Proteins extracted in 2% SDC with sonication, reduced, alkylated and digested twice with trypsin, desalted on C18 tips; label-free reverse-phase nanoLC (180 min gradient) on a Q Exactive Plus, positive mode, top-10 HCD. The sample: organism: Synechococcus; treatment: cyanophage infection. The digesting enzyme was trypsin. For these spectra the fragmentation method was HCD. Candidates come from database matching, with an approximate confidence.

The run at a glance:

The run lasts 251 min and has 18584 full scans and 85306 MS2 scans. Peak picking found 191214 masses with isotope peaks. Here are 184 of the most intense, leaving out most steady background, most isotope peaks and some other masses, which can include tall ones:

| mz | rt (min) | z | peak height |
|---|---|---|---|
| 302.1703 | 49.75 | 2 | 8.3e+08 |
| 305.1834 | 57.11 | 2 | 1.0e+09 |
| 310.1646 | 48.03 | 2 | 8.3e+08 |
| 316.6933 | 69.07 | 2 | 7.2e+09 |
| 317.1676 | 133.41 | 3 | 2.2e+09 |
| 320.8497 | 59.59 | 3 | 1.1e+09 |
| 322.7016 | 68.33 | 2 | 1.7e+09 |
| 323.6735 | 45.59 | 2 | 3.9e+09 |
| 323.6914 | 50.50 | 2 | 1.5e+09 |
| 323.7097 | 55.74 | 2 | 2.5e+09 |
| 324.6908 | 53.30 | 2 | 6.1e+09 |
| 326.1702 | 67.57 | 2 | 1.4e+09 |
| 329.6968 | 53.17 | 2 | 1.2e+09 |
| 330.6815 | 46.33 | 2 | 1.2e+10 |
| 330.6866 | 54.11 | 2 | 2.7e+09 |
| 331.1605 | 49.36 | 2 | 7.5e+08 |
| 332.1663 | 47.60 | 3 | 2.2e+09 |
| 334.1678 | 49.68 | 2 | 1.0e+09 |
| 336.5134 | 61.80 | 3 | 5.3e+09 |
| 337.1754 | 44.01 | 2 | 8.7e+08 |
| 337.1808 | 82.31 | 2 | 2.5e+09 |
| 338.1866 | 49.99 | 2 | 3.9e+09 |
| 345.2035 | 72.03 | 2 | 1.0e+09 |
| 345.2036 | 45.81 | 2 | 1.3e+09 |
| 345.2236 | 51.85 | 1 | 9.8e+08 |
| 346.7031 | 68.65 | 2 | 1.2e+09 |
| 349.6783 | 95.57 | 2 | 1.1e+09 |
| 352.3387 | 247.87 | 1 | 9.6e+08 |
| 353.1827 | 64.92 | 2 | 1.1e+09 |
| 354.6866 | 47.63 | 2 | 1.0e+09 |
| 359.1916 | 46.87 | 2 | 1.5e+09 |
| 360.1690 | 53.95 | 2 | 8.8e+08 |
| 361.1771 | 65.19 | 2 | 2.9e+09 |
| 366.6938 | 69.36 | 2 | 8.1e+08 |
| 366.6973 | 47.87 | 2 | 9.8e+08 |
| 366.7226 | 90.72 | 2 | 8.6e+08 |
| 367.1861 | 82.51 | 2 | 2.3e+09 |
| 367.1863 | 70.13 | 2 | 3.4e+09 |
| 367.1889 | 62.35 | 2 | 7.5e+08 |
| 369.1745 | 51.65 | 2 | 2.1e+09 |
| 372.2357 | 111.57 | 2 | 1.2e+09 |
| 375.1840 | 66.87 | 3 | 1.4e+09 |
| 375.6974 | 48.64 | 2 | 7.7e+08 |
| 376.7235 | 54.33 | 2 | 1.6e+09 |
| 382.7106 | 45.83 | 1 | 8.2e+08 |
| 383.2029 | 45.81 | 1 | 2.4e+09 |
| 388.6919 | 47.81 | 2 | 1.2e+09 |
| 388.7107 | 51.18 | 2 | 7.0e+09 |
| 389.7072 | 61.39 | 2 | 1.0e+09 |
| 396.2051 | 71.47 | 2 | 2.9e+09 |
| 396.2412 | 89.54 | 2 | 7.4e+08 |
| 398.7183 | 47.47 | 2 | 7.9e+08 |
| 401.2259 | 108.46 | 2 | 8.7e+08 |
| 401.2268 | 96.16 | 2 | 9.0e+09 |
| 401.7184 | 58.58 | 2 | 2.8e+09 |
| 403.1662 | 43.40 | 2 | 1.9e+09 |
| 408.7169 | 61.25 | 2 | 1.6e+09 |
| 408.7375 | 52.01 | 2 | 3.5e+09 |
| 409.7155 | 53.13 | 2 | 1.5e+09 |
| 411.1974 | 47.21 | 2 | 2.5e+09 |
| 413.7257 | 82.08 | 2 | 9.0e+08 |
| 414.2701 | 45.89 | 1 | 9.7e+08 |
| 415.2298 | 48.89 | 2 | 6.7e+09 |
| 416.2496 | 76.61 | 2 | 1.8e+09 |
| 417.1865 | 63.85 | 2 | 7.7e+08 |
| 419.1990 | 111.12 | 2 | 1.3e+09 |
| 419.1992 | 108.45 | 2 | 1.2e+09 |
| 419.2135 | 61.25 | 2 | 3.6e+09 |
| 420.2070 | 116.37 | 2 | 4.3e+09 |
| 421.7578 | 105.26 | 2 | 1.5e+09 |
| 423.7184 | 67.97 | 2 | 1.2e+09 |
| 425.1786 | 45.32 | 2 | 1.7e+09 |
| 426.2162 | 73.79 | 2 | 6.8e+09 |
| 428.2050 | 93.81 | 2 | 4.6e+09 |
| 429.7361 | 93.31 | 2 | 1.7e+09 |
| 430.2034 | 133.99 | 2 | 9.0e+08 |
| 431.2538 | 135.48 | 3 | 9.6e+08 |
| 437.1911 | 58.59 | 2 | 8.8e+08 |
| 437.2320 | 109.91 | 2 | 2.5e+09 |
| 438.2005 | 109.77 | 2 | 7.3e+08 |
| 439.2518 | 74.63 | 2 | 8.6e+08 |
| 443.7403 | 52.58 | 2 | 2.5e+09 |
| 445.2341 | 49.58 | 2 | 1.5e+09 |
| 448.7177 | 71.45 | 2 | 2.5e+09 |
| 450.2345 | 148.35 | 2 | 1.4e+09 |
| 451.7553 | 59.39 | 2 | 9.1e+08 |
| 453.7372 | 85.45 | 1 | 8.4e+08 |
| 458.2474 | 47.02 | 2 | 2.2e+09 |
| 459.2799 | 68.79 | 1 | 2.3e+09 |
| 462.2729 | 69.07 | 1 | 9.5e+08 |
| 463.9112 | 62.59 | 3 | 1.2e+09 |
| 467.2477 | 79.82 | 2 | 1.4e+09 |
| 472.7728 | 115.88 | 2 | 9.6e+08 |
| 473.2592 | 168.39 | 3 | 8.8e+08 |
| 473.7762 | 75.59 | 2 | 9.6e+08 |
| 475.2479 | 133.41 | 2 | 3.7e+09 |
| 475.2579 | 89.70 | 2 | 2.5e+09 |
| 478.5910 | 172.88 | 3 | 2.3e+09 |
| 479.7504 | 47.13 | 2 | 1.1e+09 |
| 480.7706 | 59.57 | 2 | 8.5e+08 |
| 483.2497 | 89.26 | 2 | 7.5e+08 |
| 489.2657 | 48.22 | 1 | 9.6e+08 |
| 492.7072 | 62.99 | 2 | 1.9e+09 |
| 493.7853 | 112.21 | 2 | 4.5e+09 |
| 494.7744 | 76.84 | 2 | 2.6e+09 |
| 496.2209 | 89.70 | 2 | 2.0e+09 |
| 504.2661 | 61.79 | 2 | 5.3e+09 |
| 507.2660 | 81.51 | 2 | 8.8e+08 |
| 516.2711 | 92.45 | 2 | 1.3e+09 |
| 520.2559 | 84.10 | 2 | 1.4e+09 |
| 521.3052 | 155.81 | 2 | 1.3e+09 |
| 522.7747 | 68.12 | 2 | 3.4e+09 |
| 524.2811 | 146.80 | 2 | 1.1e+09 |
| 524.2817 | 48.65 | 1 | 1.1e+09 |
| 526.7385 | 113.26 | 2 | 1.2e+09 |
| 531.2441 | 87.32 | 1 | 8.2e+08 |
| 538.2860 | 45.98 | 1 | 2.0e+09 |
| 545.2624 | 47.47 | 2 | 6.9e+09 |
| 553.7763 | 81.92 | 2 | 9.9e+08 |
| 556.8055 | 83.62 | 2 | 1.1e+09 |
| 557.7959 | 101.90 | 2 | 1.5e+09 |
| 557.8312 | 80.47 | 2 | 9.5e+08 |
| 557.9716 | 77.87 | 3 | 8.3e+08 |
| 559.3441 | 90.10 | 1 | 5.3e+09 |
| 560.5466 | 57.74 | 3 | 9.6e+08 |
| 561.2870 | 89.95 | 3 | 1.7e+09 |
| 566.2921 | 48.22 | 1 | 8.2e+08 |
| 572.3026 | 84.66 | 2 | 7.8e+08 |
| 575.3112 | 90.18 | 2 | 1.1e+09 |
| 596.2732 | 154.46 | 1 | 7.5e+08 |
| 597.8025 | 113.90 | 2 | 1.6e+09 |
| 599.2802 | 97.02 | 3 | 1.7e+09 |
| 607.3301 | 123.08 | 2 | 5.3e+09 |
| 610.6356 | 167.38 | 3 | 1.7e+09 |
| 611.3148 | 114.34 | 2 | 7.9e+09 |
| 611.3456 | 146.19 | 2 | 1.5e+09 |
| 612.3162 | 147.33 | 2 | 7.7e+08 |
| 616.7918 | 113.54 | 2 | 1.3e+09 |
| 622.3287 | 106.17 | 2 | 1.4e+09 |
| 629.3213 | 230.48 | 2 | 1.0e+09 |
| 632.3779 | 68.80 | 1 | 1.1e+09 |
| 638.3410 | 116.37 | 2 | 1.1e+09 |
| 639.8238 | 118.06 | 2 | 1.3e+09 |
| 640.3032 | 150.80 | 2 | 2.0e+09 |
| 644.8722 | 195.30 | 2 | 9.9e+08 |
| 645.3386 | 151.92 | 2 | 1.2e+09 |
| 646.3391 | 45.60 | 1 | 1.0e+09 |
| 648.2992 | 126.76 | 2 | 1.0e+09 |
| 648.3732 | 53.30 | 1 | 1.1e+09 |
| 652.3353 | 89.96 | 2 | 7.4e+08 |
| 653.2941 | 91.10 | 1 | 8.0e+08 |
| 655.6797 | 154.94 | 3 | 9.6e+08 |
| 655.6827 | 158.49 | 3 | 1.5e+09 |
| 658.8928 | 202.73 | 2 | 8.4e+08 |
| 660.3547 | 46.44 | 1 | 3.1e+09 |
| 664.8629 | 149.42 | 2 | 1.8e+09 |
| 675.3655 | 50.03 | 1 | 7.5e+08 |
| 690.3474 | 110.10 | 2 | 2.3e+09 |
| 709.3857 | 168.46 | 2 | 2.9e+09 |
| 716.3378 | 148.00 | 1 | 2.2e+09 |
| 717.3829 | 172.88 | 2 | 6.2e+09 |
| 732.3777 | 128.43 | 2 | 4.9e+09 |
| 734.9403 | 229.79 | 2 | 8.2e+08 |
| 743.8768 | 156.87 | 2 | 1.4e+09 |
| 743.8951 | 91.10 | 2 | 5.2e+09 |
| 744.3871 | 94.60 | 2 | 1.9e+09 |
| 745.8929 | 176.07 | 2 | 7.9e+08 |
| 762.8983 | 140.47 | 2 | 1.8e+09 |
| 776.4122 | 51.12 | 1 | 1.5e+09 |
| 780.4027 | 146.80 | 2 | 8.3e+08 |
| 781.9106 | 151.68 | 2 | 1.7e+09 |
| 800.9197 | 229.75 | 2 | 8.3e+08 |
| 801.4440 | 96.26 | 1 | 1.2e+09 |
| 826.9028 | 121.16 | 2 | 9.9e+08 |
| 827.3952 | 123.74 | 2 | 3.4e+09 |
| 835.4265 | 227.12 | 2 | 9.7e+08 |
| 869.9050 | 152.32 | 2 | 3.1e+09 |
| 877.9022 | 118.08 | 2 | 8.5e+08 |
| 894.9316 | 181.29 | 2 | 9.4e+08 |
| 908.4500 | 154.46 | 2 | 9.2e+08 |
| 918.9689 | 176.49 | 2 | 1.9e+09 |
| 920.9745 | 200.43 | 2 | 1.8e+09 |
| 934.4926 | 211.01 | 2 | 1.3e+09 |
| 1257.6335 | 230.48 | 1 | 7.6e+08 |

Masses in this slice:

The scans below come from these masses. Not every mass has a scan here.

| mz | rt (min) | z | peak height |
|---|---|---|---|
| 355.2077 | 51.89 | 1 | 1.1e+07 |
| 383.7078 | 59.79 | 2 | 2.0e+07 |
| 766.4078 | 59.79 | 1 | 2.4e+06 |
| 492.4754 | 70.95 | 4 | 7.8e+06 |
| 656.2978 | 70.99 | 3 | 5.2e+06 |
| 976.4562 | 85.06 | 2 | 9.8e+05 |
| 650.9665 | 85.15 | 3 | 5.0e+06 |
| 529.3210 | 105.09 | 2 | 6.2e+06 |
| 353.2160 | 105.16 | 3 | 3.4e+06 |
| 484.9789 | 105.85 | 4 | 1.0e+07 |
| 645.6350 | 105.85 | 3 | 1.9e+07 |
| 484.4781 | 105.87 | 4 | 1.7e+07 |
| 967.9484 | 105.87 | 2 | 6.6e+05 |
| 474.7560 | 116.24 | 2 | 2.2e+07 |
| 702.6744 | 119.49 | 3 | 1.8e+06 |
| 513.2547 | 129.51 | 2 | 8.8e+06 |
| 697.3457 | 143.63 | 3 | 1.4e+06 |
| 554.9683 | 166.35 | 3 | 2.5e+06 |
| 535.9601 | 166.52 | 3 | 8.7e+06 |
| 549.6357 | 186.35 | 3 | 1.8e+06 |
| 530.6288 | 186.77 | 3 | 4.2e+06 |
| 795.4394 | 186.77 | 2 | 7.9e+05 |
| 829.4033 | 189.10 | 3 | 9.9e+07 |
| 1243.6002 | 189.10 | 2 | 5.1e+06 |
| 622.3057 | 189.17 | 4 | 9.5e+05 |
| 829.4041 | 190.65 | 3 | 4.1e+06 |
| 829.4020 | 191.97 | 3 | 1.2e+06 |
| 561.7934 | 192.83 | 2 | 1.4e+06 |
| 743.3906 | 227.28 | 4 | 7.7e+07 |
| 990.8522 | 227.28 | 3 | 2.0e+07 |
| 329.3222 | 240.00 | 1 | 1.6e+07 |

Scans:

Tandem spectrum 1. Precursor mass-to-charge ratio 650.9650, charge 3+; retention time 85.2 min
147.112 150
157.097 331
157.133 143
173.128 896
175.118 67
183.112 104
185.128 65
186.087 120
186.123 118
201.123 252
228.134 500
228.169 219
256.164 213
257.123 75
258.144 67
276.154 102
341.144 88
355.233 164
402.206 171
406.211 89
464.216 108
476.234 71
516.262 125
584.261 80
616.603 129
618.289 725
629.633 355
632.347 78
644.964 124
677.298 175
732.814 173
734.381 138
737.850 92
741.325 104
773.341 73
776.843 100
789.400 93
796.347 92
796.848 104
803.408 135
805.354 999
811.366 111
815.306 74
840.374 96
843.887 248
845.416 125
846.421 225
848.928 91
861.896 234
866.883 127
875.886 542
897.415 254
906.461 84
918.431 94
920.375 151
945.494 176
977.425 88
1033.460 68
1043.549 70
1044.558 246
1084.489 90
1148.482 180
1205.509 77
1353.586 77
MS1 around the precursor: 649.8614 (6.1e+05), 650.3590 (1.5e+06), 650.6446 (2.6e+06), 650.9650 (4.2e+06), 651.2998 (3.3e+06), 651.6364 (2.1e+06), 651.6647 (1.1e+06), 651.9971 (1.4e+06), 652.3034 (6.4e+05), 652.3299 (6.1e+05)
Labelled peaks: {"147.112": "y1", "173.128": "a2", "183.112": "b2-H2O", "186.123": "GK internal", "201.123": "b2", "341.144": "PDQ internal", "402.206": "y7++", "406.211": "y3", "516.262": "y9++", "584.261": "y15+++", "618.289": "y5", "629.633": "prec-CH4SO+++", "644.964": "prec-H2O+++", "737.850": "y13++", "773.341": "b14++", "803.408": "y7", "805.354": "b7", "811.366": "y14++", "843.887": "y15-CH4SO++", "866.883": "y15-H2O++", "875.886": "y15++", "918.431": "y8", "920.375": "b8", "1033.460": "b9", "1084.489": "b10-CH4SO", "1148.482": "b10", "1205.509": "b11"}
Interpretation: SIEM[Oxidation]GRDDLDGKPDQMK
Confidence in the match: 99%
Competing matches: nothing close

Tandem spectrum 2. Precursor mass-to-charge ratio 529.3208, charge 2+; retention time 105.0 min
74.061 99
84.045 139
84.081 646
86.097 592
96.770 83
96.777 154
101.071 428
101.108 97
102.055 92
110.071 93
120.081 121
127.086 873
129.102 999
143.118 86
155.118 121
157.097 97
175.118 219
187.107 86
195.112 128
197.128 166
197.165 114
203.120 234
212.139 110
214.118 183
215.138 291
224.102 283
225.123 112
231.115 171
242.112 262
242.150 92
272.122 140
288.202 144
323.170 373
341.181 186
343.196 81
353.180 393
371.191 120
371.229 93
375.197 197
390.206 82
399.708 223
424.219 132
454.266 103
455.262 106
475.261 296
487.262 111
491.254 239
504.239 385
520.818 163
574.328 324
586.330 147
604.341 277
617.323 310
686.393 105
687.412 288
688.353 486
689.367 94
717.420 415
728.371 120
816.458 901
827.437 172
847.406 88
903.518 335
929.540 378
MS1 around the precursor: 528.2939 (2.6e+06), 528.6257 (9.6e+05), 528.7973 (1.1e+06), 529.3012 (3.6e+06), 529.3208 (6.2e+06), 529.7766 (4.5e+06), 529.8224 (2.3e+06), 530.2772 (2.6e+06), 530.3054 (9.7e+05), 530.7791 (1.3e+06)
Labelled peaks: {"84.045": "E-H2O immonium", "84.081": "K-NH3 immonium", "86.097": "L/I immonium", "101.108": "a1", "102.055": "E immonium", "175.118": "y1", "214.118": "GVG internal", "371.229": "b3", "475.261": "y5", "574.328": "y6", "687.412": "y7", "816.458": "y8", "929.540": "y9"}
Interpretation: KLEIVGVGSR
Confidence in the match: 99%
Competing matches: nothing close

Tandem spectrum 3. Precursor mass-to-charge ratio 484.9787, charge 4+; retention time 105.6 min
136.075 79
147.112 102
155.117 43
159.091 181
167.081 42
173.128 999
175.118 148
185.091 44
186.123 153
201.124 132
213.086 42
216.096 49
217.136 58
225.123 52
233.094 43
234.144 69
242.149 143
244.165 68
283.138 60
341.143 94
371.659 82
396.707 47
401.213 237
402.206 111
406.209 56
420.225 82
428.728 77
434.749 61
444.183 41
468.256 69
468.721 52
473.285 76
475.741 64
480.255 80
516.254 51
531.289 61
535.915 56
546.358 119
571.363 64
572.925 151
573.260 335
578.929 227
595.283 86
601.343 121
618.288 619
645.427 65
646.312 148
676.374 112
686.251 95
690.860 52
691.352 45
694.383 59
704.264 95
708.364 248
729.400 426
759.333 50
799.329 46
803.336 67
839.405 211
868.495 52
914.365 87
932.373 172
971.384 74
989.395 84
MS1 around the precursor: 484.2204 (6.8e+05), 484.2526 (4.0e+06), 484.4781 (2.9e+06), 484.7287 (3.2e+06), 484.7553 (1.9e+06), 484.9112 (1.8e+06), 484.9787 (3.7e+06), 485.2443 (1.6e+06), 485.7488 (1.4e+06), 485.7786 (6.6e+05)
Labelled peaks: {"147.112": "y1", "173.128": "a2", "201.124": "b2", "341.143": "PDQ internal", "402.206": "y7++", "406.209": "y3", "444.183": "b8-NH3++", "516.254": "y9++", "535.915": "y14+++", "578.929": "y15+++", "618.288": "y5"}
Interpretation: SIEMGRDDLDGKPDQMK picked at isotope +2
Confidence in the match: 70%
Competing matches: nothing close

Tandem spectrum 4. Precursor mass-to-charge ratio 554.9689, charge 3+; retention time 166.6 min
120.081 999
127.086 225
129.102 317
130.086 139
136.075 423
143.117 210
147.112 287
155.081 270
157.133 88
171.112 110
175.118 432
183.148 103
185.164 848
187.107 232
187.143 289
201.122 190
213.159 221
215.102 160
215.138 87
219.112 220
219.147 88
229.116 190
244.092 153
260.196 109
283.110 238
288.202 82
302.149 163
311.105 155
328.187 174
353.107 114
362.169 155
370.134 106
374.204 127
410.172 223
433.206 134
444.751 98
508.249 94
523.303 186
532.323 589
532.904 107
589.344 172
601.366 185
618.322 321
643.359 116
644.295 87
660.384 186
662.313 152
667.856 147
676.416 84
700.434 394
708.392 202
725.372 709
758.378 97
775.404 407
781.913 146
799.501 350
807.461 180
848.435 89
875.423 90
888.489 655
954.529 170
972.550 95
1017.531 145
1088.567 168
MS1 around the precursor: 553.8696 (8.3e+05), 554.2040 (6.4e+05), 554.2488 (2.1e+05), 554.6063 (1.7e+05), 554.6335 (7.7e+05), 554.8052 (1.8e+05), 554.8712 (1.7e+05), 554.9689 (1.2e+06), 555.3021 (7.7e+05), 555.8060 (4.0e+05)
Labelled peaks: {"120.081": "F immonium", "143.117": "a1", "171.112": "b1", "175.118": "y1", "288.202": "y2", "444.751": "b7++", "532.323": "y4", "618.322": "y10++", "643.359": "y5-NH3", "644.295": "b5-H2O", "660.384": "y5", "662.313": "b5", "758.378": "b6-NH3", "775.404": "b6", "888.489": "b7"}
Interpretation: [Carbamidomethyl]-LKEM[Oxidation]SLLDQPFIR
Confidence in the match: 60%
Competing matches: LK[Carbamidomethyl]EM[Oxidation]SLLDQPFIR 10%
Localization is not certain.

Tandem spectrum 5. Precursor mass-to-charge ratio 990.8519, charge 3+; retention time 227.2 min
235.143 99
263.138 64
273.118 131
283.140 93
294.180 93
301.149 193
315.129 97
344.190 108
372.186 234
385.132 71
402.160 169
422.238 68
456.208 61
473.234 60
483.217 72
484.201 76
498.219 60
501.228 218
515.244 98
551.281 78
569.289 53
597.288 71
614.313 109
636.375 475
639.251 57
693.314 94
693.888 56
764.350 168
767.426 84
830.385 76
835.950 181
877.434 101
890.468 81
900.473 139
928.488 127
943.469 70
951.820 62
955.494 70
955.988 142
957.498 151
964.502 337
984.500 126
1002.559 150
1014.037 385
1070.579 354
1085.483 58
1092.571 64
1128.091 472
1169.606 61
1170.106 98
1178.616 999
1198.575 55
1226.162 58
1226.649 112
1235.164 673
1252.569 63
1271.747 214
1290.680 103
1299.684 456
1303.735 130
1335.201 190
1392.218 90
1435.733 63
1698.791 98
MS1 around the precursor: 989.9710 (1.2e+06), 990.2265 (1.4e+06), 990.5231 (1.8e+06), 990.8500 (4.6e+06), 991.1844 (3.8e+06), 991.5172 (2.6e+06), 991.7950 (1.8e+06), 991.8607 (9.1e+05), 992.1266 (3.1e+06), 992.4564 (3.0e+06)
Labelled peaks: {"273.118": "SNA internal", "283.140": "b3-H2O", "294.180": "y2", "301.149": "b3", "315.129": "NAE internal", "344.190": "a4", "372.186": "b4", "402.160": "SNAE internal", "422.238": "y3", "473.234": "a5", "483.217": "b5-H2O", "484.201": "b5-NH3", "501.228": "b5", "551.281": "y4", "597.288": "b6-NH3", "614.313": "b6", "636.375": "y11++", "693.888": "y12++", "767.426": "y13++", "830.385": "b8", "835.950": "y14++", "890.468": "y23+++", "900.473": "y15++", "943.469": "b9", "955.494": "y16-H2O++", "955.988": "y16-NH3++", "957.498": "y25+++", "964.502": "y16++", "984.500": "b17++", "1002.559": "y9", "1014.037": "y17++", "1070.579": "y18++", "1128.091": "y19++", "1169.606": "y20-H2O++", "1170.106": "y20-NH3++", "1178.616": "y20++", "1226.162": "y21-H2O++", "1226.649": "y21-NH3++", "1235.164": "y21++", "1271.747": "y11", "1290.680": "y22-H2O++", "1299.684": "y22++", "1335.201": "y23++", "1392.218": "y24++", "1435.733": "y25++", "1698.791": "b15"}
Interpretation: VSNAELTDLVQEHFDLRPGAIIEQFK picked at isotope +1
Confidence in the match: 99%
Competing matches: nothing close

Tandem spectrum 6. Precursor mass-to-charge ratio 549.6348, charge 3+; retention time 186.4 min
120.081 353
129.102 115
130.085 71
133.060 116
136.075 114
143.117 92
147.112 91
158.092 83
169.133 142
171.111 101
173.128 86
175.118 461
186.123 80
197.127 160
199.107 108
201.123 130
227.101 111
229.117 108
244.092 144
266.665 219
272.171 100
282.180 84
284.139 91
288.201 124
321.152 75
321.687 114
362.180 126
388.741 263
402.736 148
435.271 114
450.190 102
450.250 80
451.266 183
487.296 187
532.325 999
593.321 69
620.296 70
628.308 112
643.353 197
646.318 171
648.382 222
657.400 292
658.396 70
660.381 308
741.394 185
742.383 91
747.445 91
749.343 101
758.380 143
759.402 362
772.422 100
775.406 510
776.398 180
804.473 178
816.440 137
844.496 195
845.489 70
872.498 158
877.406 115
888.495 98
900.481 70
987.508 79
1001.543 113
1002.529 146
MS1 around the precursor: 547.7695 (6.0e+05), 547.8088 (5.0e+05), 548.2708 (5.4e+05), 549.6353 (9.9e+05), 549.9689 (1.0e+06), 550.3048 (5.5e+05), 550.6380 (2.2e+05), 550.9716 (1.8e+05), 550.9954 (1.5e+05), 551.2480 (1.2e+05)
Labelled peaks: {"120.081": "F immonium", "143.117": "a1", "158.092": "y1-NH3", "171.111": "b1", "173.128": "SL-CO internal", "175.118": "y1", "201.123": "SL internal", "229.117": "LD internal", "244.092": "DQ internal", "266.665": "y4++", "282.180": "b2-NH3", "288.201": "y2", "435.271": "y3", "532.325": "y4", "628.308": "b5-H2O", "643.353": "y5-NH3", "646.318": "b5", "660.381": "y5", "741.394": "b6-H2O", "742.383": "b6-NH3", "758.380": "y6-NH3", "759.402": "b6", "775.406": "y6", "844.496": "a7", "872.498": "b7", "888.495": "y7", "987.508": "b8"}
Interpretation: [Carbamidomethyl]-LKEMSLLDQPFIR
Confidence in the match: 70%
Competing matches: LK[Carbamidomethyl]EMSLLDQPFIR 15%
Localization is not certain.

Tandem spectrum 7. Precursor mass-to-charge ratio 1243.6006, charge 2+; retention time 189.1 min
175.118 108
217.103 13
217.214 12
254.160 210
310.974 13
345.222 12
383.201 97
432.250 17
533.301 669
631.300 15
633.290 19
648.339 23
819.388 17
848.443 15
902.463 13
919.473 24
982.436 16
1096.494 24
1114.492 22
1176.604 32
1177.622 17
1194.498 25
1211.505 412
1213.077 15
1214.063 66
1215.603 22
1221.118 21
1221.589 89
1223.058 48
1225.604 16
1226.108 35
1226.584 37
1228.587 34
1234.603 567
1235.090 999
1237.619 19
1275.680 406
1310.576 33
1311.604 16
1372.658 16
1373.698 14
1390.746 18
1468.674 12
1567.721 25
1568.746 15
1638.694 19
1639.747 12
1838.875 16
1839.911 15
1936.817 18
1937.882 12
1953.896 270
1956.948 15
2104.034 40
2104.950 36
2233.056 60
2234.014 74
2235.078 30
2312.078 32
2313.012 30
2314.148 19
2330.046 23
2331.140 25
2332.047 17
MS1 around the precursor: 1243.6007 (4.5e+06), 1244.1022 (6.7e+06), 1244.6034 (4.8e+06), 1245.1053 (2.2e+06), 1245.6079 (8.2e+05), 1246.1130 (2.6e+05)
Labelled peaks: {"175.118": "y1", "254.160": "b2", "345.222": "y3", "383.201": "b3", "432.250": "y4", "533.301": "y5", "631.300": "y6-NH3", "633.290": "b5", "648.339": "y6", "819.388": "b6", "848.443": "y8", "902.463": "y9-NH3", "919.473": "y9", "982.436": "b7", "1096.494": "b8", "1176.604": "y12", "1194.498": "b9-NH3", "1211.505": "b9", "1234.603": "prec-H2O++", "1235.090": "prec-NH3++", "1275.680": "y13", "1310.576": "b10", "1373.698": "y14-NH3", "1468.674": "b12", "1567.721": "b13", "1838.875": "b16", "1953.896": "b17", "2104.034": "y19", "2233.056": "y20", "2312.078": "b21", "2313.012": "y21-NH3", "2330.046": "y21"}
Interpretation: RPESYWYNDVGTVASIDTSGIR
Confidence in the match: 99%
Competing matches: nothing close

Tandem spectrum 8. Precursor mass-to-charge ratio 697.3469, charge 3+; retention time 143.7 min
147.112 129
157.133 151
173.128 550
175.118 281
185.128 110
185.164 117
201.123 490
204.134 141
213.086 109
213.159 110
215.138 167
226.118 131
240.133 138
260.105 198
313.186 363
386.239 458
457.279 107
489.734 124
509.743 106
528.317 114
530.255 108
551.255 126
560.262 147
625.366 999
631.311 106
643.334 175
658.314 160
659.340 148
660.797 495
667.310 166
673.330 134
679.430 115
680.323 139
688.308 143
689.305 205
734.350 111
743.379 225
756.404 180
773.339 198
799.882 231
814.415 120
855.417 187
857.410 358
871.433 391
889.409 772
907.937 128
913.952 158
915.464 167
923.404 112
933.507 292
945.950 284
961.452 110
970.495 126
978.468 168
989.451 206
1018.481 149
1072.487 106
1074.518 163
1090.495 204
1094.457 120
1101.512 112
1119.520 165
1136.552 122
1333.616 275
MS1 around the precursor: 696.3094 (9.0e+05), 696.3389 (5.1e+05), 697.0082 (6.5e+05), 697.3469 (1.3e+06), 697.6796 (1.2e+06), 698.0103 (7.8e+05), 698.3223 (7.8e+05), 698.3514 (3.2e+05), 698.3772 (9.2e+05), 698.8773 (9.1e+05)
Labelled peaks: {"147.112": "y1", "201.123": "y2-NH3", "213.086": "PD internal", "240.133": "PAA internal", "260.105": "b2", "313.186": "y7++", "386.239": "y4", "457.279": "y5", "509.743": "b8++", "528.317": "y6", "551.255": "b9-H2O++", "560.262": "b9++", "625.366": "y7", "643.334": "b5", "658.314": "b11-H2O++", "667.310": "b11++", "756.404": "y8", "855.417": "b7", "871.433": "y9", "915.464": "y17++", "970.495": "y10", "1018.481": "b8", "1101.512": "b9-H2O", "1119.520": "b9", "1333.616": "b11"}
Interpretation: MQNLRPDYTVDMPAAPAAK picked at isotope +1
Confidence in the match: 99%
Competing matches: nothing close

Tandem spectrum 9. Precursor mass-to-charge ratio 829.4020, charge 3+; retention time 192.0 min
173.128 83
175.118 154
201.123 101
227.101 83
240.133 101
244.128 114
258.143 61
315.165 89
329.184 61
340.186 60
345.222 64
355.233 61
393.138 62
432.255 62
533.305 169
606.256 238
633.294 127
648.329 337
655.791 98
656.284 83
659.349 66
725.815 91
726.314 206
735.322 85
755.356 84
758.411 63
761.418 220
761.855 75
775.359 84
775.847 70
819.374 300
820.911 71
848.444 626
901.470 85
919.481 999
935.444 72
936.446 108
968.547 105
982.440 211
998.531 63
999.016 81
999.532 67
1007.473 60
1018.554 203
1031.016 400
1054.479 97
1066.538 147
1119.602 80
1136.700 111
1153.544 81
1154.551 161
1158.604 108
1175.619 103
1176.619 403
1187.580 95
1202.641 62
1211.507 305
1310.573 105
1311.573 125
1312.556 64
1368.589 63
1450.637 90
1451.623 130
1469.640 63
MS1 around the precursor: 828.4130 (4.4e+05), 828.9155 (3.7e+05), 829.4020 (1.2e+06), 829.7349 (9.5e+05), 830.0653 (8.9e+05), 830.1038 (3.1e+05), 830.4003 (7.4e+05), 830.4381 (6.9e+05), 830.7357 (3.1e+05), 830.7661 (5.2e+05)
The same neutral mass as scan 7, at another charge, but 3 min later. The peaks in common include scan 7's y1, y3, y4, y5, y6, y8, y9 and y12.
Labelled peaks: {"173.128": "TV-CO internal", "175.118": "y1", "201.123": "TV internal", "227.101": "PE internal", "240.133": "VGT-H2O internal", "258.143": "VGT internal", "345.222": "y3", "393.138": "YND internal", "432.255": "y4", "533.305": "y5", "606.256": "b9++", "633.294": "b5", "648.329": "y6", "655.791": "b10++", "725.815": "b12-H2O++", "726.314": "b12-NH3++", "761.418": "y7", "775.359": "b13-H2O++", "775.847": "b13-NH3++", "819.374": "b6", "848.444": "y8", "901.470": "y9-H2O", "919.481": "y9", "982.440": "b7", "1018.554": "y10", "1119.602": "y11", "1158.604": "y12-H2O", "1176.619": "y12", "1211.507": "b9", "1310.573": "b10", "1311.573": "b10 iso1", "1450.637": "b12-H2O", "1451.623": "b12-NH3"}
Interpretation: RPESYWYNDVGTVASIDTSGIR
Confidence in the match: 99%
Competing matches: nothing close

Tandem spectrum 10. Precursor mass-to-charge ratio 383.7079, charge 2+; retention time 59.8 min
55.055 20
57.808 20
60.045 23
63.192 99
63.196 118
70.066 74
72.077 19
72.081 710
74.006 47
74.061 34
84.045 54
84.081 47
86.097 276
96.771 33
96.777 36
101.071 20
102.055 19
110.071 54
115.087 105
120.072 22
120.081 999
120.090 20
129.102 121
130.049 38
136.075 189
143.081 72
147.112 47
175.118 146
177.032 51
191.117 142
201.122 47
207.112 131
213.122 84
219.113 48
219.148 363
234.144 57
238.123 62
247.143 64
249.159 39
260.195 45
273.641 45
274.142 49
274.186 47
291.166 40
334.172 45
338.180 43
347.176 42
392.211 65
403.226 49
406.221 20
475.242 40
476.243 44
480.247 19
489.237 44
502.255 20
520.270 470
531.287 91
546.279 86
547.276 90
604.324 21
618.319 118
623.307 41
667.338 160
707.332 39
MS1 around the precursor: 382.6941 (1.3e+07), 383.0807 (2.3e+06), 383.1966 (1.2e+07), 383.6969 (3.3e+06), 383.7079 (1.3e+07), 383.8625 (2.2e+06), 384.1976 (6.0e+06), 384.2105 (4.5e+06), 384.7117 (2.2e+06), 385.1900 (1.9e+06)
Labelled peaks: {"60.045": "S immonium", "72.081": "V immonium", "74.061": "T immonium", "84.081": "K-NH3 immonium", "120.081": "F immonium", "129.102": "y1-H2O", "147.112": "y1", "219.148": "a2", "234.144": "y2", "247.143": "b2", "291.166": "y3", "334.172": "y7++", "392.211": "y4", "476.243": "b5", "502.255": "y6-H2O", "520.270": "y6", "667.338": "y7"}
Interpretation: VFGATGSK
Confidence in the match: 99%
Competing matches: nothing close

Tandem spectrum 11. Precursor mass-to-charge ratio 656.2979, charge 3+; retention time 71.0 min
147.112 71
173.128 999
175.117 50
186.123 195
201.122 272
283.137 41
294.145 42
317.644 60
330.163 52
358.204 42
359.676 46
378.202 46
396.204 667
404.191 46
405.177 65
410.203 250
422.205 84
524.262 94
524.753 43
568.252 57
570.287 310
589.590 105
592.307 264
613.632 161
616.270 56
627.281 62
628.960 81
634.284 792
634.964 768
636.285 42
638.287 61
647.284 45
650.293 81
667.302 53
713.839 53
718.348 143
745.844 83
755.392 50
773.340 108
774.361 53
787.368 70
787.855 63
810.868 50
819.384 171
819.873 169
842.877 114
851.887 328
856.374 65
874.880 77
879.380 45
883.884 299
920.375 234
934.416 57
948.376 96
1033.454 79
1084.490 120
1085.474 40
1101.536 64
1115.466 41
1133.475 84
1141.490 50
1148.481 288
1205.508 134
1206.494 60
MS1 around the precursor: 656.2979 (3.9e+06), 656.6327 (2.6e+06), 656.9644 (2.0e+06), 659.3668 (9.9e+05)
Relative to scan 1, the neutral mass is about 16.00 Da heavier. Recurring here: scan 1's b2, b8, b9, b10, b11, b14++ and y1. Shifted by that mass, divided by the ion's charge: that scan's y3 to 422.205, y5 to 634.284, y7++ to 410.203, y8 to 934.416, y9++ to 524.262.
Labelled peaks: {"147.112": "y1", "173.128": "a2", "186.123": "GK internal", "201.122": "b2", "294.145": "y2", "317.644": "y5++", "330.163": "b3", "358.204": "y3-CH4SO", "378.202": "y7-CH4SO++", "404.191": "y3-H2O", "405.177": "y3-NH3", "410.203": "y7++", "422.205": "y3", "524.262": "y9++", "570.287": "y5-CH4SO", "589.590": "y15+++", "616.270": "y5-H2O", "634.284": "y5", "634.964": "prec-CH4SO+++", "650.293": "prec-H2O+++", "667.302": "b12++", "745.844": "y13++", "773.340": "b14++", "851.887": "y15-CH4SO++", "856.374": "b8-CH4SO", "874.880": "y15-H2O++", "883.884": "y15++", "920.375": "b8", "934.416": "y8", "1033.454": "b9", "1084.490": "b10-CH4SO", "1148.481": "b10", "1205.508": "b11"}
Interpretation: SIEM[Oxidation]GRDDLDGKPDQM[Oxidation]K
Confidence in the match: 99%
Competing matches: nothing close

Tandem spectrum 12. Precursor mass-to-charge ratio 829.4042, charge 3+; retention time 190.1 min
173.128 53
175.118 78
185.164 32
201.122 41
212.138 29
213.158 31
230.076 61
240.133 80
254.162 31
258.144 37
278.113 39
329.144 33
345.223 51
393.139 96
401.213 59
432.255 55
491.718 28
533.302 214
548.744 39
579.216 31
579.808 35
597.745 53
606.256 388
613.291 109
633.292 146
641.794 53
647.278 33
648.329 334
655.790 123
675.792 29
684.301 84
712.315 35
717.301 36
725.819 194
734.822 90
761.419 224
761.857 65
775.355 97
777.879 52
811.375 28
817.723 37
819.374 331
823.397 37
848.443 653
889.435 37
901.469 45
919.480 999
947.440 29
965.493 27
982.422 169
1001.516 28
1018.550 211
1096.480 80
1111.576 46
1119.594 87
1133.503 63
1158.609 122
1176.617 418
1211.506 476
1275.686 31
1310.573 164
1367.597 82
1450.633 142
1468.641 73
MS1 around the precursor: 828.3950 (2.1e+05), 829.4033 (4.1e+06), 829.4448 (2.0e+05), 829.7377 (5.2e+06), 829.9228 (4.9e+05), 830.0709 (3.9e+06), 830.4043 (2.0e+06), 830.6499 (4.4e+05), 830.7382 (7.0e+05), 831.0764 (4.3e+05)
Same neutral mass as scan 7, in a different charge state. The peaks in common include scan 7's y3, y4, y5, y6, y8, y9, y12 and y13.
Labelled peaks: {"173.128": "TV-CO internal", "175.118": "y1", "201.122": "TV internal", "230.076": "ND internal", "240.133": "VGT-H2O internal", "254.162": "b2", "258.144": "VGT internal", "278.113": "YN internal", "329.144": "NDV internal", "345.223": "y3", "393.139": "YND internal", "432.255": "y4", "491.718": "b7++", "533.302": "y5", "548.744": "b8++", "579.216": "WYND internal", "579.808": "y12-H2O++", "597.745": "b9-NH3++", "606.256": "b9++", "633.292": "b5", "647.278": "b10-NH3++", "648.329": "y6", "655.790": "b10++", "675.792": "b11-NH3++", "684.301": "b11++", "725.819": "b12-H2O++", "734.822": "b12++", "761.419": "y7", "775.355": "b13-H2O++", "819.374": "b6", "823.397": "prec-H2O+++", "848.443": "y8", "901.469": "y9-H2O", "919.480": "y9", "1001.516": "y10-NH3", "1018.550": "y10", "1096.480": "b8", "1119.594": "y11", "1158.609": "y12-H2O", "1176.617": "y12", "1211.506": "b9", "1275.686": "y13", "1310.573": "b10", "1367.597": "b11", "1450.633": "b12-H2O", "1468.641": "b12"}
Interpretation: RPESYWYNDVGTVASIDTSGIR
Confidence in the match: 99%
Competing matches: nothing close

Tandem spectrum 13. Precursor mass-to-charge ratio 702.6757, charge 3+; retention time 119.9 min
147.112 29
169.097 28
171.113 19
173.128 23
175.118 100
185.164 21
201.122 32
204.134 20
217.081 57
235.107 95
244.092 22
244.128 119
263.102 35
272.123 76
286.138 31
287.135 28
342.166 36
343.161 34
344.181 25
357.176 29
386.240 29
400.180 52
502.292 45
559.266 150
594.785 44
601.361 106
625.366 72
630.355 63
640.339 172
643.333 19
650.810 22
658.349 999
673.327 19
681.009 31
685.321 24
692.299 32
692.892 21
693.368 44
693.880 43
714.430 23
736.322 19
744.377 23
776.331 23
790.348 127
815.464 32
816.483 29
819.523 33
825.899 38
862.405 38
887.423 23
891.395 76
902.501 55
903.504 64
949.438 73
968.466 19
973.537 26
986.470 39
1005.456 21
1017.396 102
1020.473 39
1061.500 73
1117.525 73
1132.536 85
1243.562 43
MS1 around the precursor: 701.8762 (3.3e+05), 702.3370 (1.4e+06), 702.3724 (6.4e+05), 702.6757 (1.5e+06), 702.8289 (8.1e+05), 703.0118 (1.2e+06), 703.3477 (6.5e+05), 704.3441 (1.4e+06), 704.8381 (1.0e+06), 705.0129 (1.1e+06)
Labelled peaks: {"147.112": "y1", "201.122": "y2-NH3", "386.240": "y4", "625.366": "y7", "643.333": "b5", "681.009": "prec-CH4SO+++", "887.423": "y9"}
Interpretation: MQNLRPDYTVDM[Oxidation]PAAPAAK picked at isotope +1
Confidence in the match: 55%
Competing matches: nothing close

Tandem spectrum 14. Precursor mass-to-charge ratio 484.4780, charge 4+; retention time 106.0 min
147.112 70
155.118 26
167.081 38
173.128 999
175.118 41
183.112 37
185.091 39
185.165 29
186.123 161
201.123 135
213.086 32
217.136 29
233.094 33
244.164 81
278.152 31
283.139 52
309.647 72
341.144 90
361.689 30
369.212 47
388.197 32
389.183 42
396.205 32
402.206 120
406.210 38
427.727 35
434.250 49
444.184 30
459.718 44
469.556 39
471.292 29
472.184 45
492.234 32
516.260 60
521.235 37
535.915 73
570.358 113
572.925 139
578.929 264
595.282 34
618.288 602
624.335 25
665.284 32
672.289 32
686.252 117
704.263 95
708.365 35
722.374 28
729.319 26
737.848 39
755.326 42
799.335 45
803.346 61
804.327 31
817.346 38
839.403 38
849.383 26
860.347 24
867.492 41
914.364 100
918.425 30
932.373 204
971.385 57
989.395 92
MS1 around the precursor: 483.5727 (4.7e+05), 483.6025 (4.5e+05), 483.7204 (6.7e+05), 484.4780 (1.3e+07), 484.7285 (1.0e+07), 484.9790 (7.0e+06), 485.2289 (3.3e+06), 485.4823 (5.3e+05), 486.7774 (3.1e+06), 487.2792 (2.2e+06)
Compared with scan 1, this peptide measures about 15.99 Da lighter. Recurring here: that scan's b2, y1, y3, y5, y7++, y8, y9++ and y13++. Moved by the same mass, divided by the ion's charge: scan 1's y15+++ to 578.929.
Labelled peaks: {"147.112": "y1", "173.128": "a2", "183.112": "b2-H2O", "185.091": "PD-CO internal", "186.123": "GK internal", "201.123": "b2", "213.086": "PD internal", "278.152": "y2", "309.647": "y5++", "341.144": "PDQ internal", "388.197": "y3-H2O", "389.183": "y3-NH3", "402.206": "y7++", "406.210": "y3", "444.184": "b8-NH3++", "459.718": "y8++", "472.184": "PDQM internal", "492.234": "y13+++", "516.260": "y9++", "521.235": "y4", "535.915": "y14+++", "578.929": "y15+++", "618.288": "y5", "737.848": "y13++", "918.425": "y8"}
Interpretation: SIEMGRDDLDGKPDQMK
Confidence in the match: 99%
Competing matches: nothing close

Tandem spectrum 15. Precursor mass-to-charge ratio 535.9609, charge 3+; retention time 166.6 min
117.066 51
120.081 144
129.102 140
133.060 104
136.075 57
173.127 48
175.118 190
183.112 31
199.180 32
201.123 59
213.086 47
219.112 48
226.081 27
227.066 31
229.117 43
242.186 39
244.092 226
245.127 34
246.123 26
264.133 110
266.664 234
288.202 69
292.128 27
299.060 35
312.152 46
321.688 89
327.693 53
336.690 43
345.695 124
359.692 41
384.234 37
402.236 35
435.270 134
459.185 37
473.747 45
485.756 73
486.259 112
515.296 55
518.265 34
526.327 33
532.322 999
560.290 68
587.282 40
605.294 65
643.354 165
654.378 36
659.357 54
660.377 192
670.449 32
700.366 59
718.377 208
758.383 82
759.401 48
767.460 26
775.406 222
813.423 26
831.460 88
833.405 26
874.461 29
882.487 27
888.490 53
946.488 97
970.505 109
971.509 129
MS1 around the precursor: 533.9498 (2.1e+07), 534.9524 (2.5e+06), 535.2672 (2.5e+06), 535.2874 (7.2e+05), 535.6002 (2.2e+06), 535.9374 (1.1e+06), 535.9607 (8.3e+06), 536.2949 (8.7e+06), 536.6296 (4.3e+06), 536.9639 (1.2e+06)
Labelled peaks: {"120.081": "F immonium", "173.127": "SL-CO internal", "175.118": "y1", "183.112": "SL-H2O internal", "201.123": "SL internal", "229.117": "LD internal", "242.186": "b2", "244.092": "DQ internal", "245.127": "PF internal", "266.664": "y4++", "288.202": "y2", "359.692": "b6++", "435.270": "y3", "473.747": "b8++", "515.296": "y4-NH3", "518.265": "b4", "532.322": "y4", "587.282": "b5-H2O", "605.294": "b5", "643.354": "y5-NH3", "654.378": "b6-CH4SO", "660.377": "y5", "700.366": "b6-H2O", "718.377": "b6", "758.383": "y6-NH3", "767.460": "b7-CH4SO", "775.406": "y6", "831.460": "b7", "882.487": "b8-CH4SO", "888.490": "y7", "946.488": "b8"}
Interpretation: LKEM[Oxidation]SLLDQPFIR
Confidence in the match: 98%
Competing matches: nothing close

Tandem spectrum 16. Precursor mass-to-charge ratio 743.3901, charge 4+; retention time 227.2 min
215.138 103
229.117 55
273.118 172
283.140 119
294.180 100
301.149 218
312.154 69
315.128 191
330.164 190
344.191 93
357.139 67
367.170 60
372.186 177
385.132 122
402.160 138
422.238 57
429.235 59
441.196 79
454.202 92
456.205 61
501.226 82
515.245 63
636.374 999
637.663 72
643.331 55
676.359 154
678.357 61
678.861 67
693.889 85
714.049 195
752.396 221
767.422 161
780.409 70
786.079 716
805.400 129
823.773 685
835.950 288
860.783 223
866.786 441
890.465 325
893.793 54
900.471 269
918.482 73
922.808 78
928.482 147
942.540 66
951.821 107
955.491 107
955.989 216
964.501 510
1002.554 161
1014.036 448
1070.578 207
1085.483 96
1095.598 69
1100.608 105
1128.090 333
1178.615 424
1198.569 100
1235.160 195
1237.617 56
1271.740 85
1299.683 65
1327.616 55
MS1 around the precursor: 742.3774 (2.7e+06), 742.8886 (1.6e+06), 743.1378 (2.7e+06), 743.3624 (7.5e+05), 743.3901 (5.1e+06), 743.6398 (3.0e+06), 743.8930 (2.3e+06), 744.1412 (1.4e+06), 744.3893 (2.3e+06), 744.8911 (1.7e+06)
Labelled peaks: {"215.138": "LT internal", "229.117": "DL internal", "273.118": "SNA internal", "283.140": "b3-H2O", "294.180": "y2", "301.149": "b3", "312.154": "LTD-H2O internal", "315.128": "NAE internal", "330.164": "LTD internal", "344.191": "a4", "372.186": "b4", "402.160": "SNAE internal", "422.238": "y3", "429.235": "TDLV internal", "501.226": "b5", "636.374": "y11++", "643.331": "y16+++", "676.359": "y17+++", "693.889": "y12++", "714.049": "y18+++", "752.396": "y19+++", "767.422": "y13++", "786.079": "y20+++", "823.773": "y21+++", "835.950": "y14++", "866.786": "y22+++", "890.465": "y23+++", "900.471": "y15++", "928.482": "y24+++", "955.491": "y16-H2O++", "955.989": "y16-NH3++", "964.501": "y16++", "1002.554": "y9", "1014.036": "y17++", "1070.578": "y18++", "1128.090": "y19++", "1178.615": "y20++", "1235.160": "y21++", "1271.740": "y11", "1299.683": "y22++"}
Interpretation: VSNAELTDLVQEHFDLRPGAIIEQFK picked at isotope +1
Confidence in the match: 99%
Competing matches: nothing close

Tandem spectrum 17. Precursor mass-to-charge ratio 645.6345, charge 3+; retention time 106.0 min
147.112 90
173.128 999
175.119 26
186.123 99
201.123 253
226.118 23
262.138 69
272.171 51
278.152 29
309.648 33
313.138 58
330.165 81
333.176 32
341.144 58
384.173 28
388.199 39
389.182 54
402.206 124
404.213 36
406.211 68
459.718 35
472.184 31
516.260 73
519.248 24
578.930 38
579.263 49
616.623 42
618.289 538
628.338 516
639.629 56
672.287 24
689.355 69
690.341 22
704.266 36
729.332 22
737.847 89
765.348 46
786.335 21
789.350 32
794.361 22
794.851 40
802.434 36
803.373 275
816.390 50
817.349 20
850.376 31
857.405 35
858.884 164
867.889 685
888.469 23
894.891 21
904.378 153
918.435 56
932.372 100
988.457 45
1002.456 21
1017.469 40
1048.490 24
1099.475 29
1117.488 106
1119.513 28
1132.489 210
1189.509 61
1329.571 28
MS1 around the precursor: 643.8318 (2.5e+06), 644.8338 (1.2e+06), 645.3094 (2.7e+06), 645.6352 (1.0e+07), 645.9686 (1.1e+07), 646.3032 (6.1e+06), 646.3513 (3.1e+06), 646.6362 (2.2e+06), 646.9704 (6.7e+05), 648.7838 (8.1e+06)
The same neutral mass as scan 14, at another charge and at about the same time. Recurring here: scan 14's y5, y5++, y7++, y8, y8++, y9++, y13++ and y15+++.
Labelled peaks: {"147.112": "y1", "173.128": "a2", "186.123": "GK internal", "201.123": "b2", "278.152": "y2", "309.648": "y5++", "330.165": "b3", "341.144": "PDQ internal", "388.199": "y3-H2O", "389.182": "y3-NH3", "402.206": "y7++", "406.211": "y3", "459.718": "y8++", "472.184": "PDQM internal", "516.260": "y9++", "578.930": "y15+++", "579.263": "y15+++ iso1", "616.623": "y16+++", "618.289": "y5", "639.629": "prec-H2O+++", "729.332": "y13-NH3++", "737.847": "y13++", "765.348": "b14++", "789.350": "b7", "794.361": "y14-H2O++", "794.851": "y14-NH3++", "803.373": "y14++", "858.884": "y15-H2O++", "867.889": "y15++", "894.891": "b16++", "904.378": "b8", "918.435": "y8", "1017.469": "b9", "1132.489": "b10", "1189.509": "b11"}
Interpretation: SIEMGRDDLDGKPDQMK
Confidence in the match: 99%
Competing matches: nothing close

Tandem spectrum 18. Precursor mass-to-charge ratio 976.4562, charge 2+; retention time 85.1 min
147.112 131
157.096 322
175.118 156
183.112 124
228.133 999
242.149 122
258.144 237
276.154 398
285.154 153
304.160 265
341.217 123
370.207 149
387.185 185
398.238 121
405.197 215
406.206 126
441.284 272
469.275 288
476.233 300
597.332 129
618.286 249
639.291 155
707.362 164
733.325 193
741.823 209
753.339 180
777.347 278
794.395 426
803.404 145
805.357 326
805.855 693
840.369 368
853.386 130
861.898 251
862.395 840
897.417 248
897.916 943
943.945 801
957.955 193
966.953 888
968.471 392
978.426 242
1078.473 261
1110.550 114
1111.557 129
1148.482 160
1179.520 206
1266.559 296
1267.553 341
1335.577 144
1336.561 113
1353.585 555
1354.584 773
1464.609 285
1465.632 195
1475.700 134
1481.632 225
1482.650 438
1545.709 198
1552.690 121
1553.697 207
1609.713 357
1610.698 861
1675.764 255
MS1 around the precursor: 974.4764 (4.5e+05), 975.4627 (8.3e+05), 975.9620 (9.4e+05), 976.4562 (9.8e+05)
Labelled peaks: {"147.112": "y1", "183.112": "b2-H2O", "406.206": "y3", "618.286": "y5", "777.347": "a7", "803.404": "y7", "805.357": "b7", "943.945": "prec-CH4SO++", "966.953": "prec-H2O++", "1148.482": "b10"}
Interpretation: SIEM[Oxidation]GRDDLDGKPDQMK picked at isotope +1
Confidence in the match: 30%
Competing matches: nothing close

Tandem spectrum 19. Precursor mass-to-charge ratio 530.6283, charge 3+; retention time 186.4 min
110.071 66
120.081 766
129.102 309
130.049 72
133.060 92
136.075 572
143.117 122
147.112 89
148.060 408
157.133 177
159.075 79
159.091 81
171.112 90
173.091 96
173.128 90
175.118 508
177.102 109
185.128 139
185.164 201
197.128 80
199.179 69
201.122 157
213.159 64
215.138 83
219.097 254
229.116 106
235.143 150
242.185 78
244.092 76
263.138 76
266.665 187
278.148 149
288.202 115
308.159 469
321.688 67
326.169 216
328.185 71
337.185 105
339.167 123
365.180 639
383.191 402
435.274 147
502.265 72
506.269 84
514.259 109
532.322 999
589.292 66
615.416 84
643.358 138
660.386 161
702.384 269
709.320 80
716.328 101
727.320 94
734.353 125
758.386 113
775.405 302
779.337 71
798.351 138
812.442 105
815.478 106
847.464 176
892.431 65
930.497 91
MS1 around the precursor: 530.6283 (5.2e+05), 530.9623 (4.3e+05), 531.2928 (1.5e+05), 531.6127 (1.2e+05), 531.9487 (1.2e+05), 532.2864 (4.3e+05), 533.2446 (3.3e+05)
Compared with scan 15, this peptide measures about 16.00 Da lighter. The peaks in common include scan 15's b2, y1, y2, y3, y4, y4++, y5 and y6. Moved by the same mass: scan 15's b4 to 502.265, b5 to 589.292, b6 to 702.384, b7 to 815.478, b8 to 930.497.
Labelled peaks: {"120.081": "F immonium", "175.118": "y1", "242.185": "b2", "266.665": "y4++", "288.202": "y2", "435.274": "y3", "502.265": "b4", "532.322": "y4", "589.292": "b5", "643.358": "y5-NH3", "660.386": "y5", "702.384": "b6", "758.386": "y6-NH3", "775.405": "y6", "815.478": "b7", "930.497": "b8"}
Interpretation: LKEMSLLDQPFIR
Confidence in the match: 99%
Competing matches: nothing close

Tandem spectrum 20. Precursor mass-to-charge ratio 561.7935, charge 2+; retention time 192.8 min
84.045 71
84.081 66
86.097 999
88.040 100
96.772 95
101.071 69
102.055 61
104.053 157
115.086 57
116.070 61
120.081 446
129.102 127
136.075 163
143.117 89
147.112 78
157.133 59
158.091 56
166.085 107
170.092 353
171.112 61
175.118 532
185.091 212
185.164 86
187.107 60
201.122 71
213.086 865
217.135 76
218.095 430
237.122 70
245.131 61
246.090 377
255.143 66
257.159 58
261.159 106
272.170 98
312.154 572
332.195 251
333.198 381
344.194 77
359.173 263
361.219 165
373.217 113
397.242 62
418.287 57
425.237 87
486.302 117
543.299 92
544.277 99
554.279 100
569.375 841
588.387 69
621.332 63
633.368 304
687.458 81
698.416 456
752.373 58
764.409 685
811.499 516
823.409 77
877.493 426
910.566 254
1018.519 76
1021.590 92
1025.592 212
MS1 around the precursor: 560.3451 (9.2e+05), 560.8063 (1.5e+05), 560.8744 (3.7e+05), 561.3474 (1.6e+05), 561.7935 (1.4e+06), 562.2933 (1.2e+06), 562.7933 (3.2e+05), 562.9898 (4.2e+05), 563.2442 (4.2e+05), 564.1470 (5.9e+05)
Labelled peaks: {"86.097": "L/I immonium", "104.053": "M immonium", "120.081": "F immonium", "158.091": "y1-NH3", "175.118": "y1", "218.095": "a2", "246.090": "b2", "255.143": "y2-NH3", "272.170": "y2", "359.173": "b3", "373.217": "y3", "486.302": "y4", "633.368": "y5", "764.409": "y6", "877.493": "y7"}
Interpretation: NMIMFLTPR
Confidence in the match: 99%
Competing matches: nothing close

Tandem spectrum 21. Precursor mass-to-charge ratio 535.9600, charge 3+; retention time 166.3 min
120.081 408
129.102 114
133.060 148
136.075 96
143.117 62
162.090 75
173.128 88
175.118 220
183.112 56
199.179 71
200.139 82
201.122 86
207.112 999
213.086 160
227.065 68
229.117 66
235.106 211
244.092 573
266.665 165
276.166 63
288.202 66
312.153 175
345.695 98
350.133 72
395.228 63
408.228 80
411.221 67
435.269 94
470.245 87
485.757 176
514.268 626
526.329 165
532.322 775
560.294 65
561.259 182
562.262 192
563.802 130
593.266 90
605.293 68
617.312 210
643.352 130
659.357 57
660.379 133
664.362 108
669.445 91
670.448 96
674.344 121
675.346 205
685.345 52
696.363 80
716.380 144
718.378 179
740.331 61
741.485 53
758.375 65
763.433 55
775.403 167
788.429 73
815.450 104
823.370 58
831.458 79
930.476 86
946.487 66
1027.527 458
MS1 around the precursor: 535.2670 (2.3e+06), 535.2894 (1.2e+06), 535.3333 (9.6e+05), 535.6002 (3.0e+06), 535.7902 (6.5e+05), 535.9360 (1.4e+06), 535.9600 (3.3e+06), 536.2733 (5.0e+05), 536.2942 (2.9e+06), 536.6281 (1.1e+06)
Same precursor as scan 15 and at about the same time. Shared peaks include that scan's b8, y1, y2, y3, y4, y4++, y5 and y6.
Labelled peaks: {"120.081": "F immonium", "175.118": "y1", "266.665": "y4++", "288.202": "y2", "435.269": "y3", "532.322": "y4", "605.293": "b5", "643.352": "y5-NH3", "660.379": "y5", "716.380": "b12++", "718.378": "b6", "758.375": "y6-NH3", "775.403": "y6", "831.458": "b7", "946.487": "b8"}
Interpretation: LKEM[Oxidation]SLLDQPFIR
Confidence in the match: 99%
Competing matches: nothing close

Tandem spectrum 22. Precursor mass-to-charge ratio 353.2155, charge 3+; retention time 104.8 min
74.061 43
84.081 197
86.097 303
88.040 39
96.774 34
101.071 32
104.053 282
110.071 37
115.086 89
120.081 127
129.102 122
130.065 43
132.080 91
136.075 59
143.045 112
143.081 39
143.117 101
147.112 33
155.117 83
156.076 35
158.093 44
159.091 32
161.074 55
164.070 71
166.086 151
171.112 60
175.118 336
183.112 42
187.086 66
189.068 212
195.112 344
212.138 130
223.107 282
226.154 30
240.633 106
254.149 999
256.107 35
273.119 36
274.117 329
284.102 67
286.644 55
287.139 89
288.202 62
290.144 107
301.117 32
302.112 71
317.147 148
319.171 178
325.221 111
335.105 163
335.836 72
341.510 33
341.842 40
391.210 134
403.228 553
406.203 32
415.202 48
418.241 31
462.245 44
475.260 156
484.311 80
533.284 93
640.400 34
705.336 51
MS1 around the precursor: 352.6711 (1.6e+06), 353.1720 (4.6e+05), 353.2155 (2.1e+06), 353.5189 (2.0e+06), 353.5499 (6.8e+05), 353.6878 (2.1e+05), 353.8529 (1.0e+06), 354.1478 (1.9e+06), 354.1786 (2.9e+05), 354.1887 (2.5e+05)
Labelled peaks: {"84.081": "K-NH3 immonium", "86.097": "L/I immonium", "158.093": "y1-NH3", "175.118": "y1", "319.171": "y3", "418.241": "y4", "475.260": "y5", "484.311": "b4", "640.400": "b6"}
Interpretation: KLEIVGVGSR
Confidence in the match: 98%
Competing matches: nothing close

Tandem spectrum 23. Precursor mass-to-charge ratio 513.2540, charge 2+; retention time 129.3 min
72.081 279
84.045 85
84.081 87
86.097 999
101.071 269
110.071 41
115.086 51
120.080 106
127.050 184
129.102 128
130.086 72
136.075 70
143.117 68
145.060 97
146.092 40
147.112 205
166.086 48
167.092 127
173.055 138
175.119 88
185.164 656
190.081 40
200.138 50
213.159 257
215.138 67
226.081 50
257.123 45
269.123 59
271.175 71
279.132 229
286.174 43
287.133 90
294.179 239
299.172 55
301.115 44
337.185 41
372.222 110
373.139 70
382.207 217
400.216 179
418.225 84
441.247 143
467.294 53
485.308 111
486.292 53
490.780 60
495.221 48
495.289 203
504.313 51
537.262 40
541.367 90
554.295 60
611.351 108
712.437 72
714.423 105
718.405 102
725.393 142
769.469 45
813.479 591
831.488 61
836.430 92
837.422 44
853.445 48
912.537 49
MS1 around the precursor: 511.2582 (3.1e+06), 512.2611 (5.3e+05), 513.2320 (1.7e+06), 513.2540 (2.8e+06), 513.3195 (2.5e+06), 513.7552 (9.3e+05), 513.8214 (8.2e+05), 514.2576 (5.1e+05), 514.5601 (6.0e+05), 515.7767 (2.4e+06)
Labelled peaks: {"72.081": "V immonium", "84.045": "Q-NH3 immonium", "84.081": "K-NH3 immonium", "101.071": "Q immonium", "120.080": "F immonium", "129.102": "y1-H2O", "130.086": "y1-NH3", "145.060": "a2", "147.112": "y1", "173.055": "b2", "294.179": "y2", "301.115": "b3", "441.247": "y3", "611.351": "y5", "725.393": "y6", "836.430": "y7-NH3", "853.445": "y7"}
Interpretation: GDQNVAFFK
Confidence in the match: 99%
Competing matches: nothing close

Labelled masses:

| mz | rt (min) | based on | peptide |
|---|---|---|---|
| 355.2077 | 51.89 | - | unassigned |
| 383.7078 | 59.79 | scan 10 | VFGATGSK |
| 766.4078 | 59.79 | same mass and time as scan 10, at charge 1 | VFGATGSK |
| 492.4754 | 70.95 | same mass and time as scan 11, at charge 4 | SIEM[Oxidation]GRDDLDGKPDQM[Oxidation]K |
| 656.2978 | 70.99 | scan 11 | SIEM[Oxidation]GRDDLDGKPDQM[Oxidation]K |
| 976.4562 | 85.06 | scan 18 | SIEM[Oxidation]GRDDLDGKPDQMK picked at isotope +1 (only a guess) |
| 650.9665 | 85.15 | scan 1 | SIEM[Oxidation]GRDDLDGKPDQMK |
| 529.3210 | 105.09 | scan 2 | KLEIVGVGSR |
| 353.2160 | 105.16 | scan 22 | KLEIVGVGSR |
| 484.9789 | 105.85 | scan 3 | SIEMGRDDLDGKPDQMK picked at isotope +2 (uncertain) |
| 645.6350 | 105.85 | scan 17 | SIEMGRDDLDGKPDQMK |
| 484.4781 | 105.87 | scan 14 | SIEMGRDDLDGKPDQMK |
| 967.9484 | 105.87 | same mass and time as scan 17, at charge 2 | SIEMGRDDLDGKPDQMK |
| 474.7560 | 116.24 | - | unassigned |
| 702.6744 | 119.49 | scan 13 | MQNLRPDYTVDM[Oxidation]PAAPAAK picked at isotope +1 (uncertain) |
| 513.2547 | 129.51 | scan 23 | GDQNVAFFK |
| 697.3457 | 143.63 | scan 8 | MQNLRPDYTVDMPAAPAAK picked at isotope +1 |
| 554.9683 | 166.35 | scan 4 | [Carbamidomethyl]-LKEM[Oxidation]SLLDQPFIR (uncertain) |
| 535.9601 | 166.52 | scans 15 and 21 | LKEM[Oxidation]SLLDQPFIR |
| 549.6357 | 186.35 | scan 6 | [Carbamidomethyl]-LKEMSLLDQPFIR (site uncertain) |
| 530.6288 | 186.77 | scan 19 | LKEMSLLDQPFIR |
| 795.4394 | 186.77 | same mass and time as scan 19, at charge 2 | LKEMSLLDQPFIR |
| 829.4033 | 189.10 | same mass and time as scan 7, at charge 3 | RPESYWYNDVGTVASIDTSGIR |
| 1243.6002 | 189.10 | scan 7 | RPESYWYNDVGTVASIDTSGIR |
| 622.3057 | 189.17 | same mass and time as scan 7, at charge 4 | RPESYWYNDVGTVASIDTSGIR |
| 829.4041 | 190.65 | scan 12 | RPESYWYNDVGTVASIDTSGIR |
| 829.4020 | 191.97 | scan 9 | RPESYWYNDVGTVASIDTSGIR |
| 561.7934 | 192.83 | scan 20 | NMIMFLTPR |
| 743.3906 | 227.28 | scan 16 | VSNAELTDLVQEHFDLRPGAIIEQFK picked at isotope +1 |
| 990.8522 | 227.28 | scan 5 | VSNAELTDLVQEHFDLRPGAIIEQFK picked at isotope +1 |
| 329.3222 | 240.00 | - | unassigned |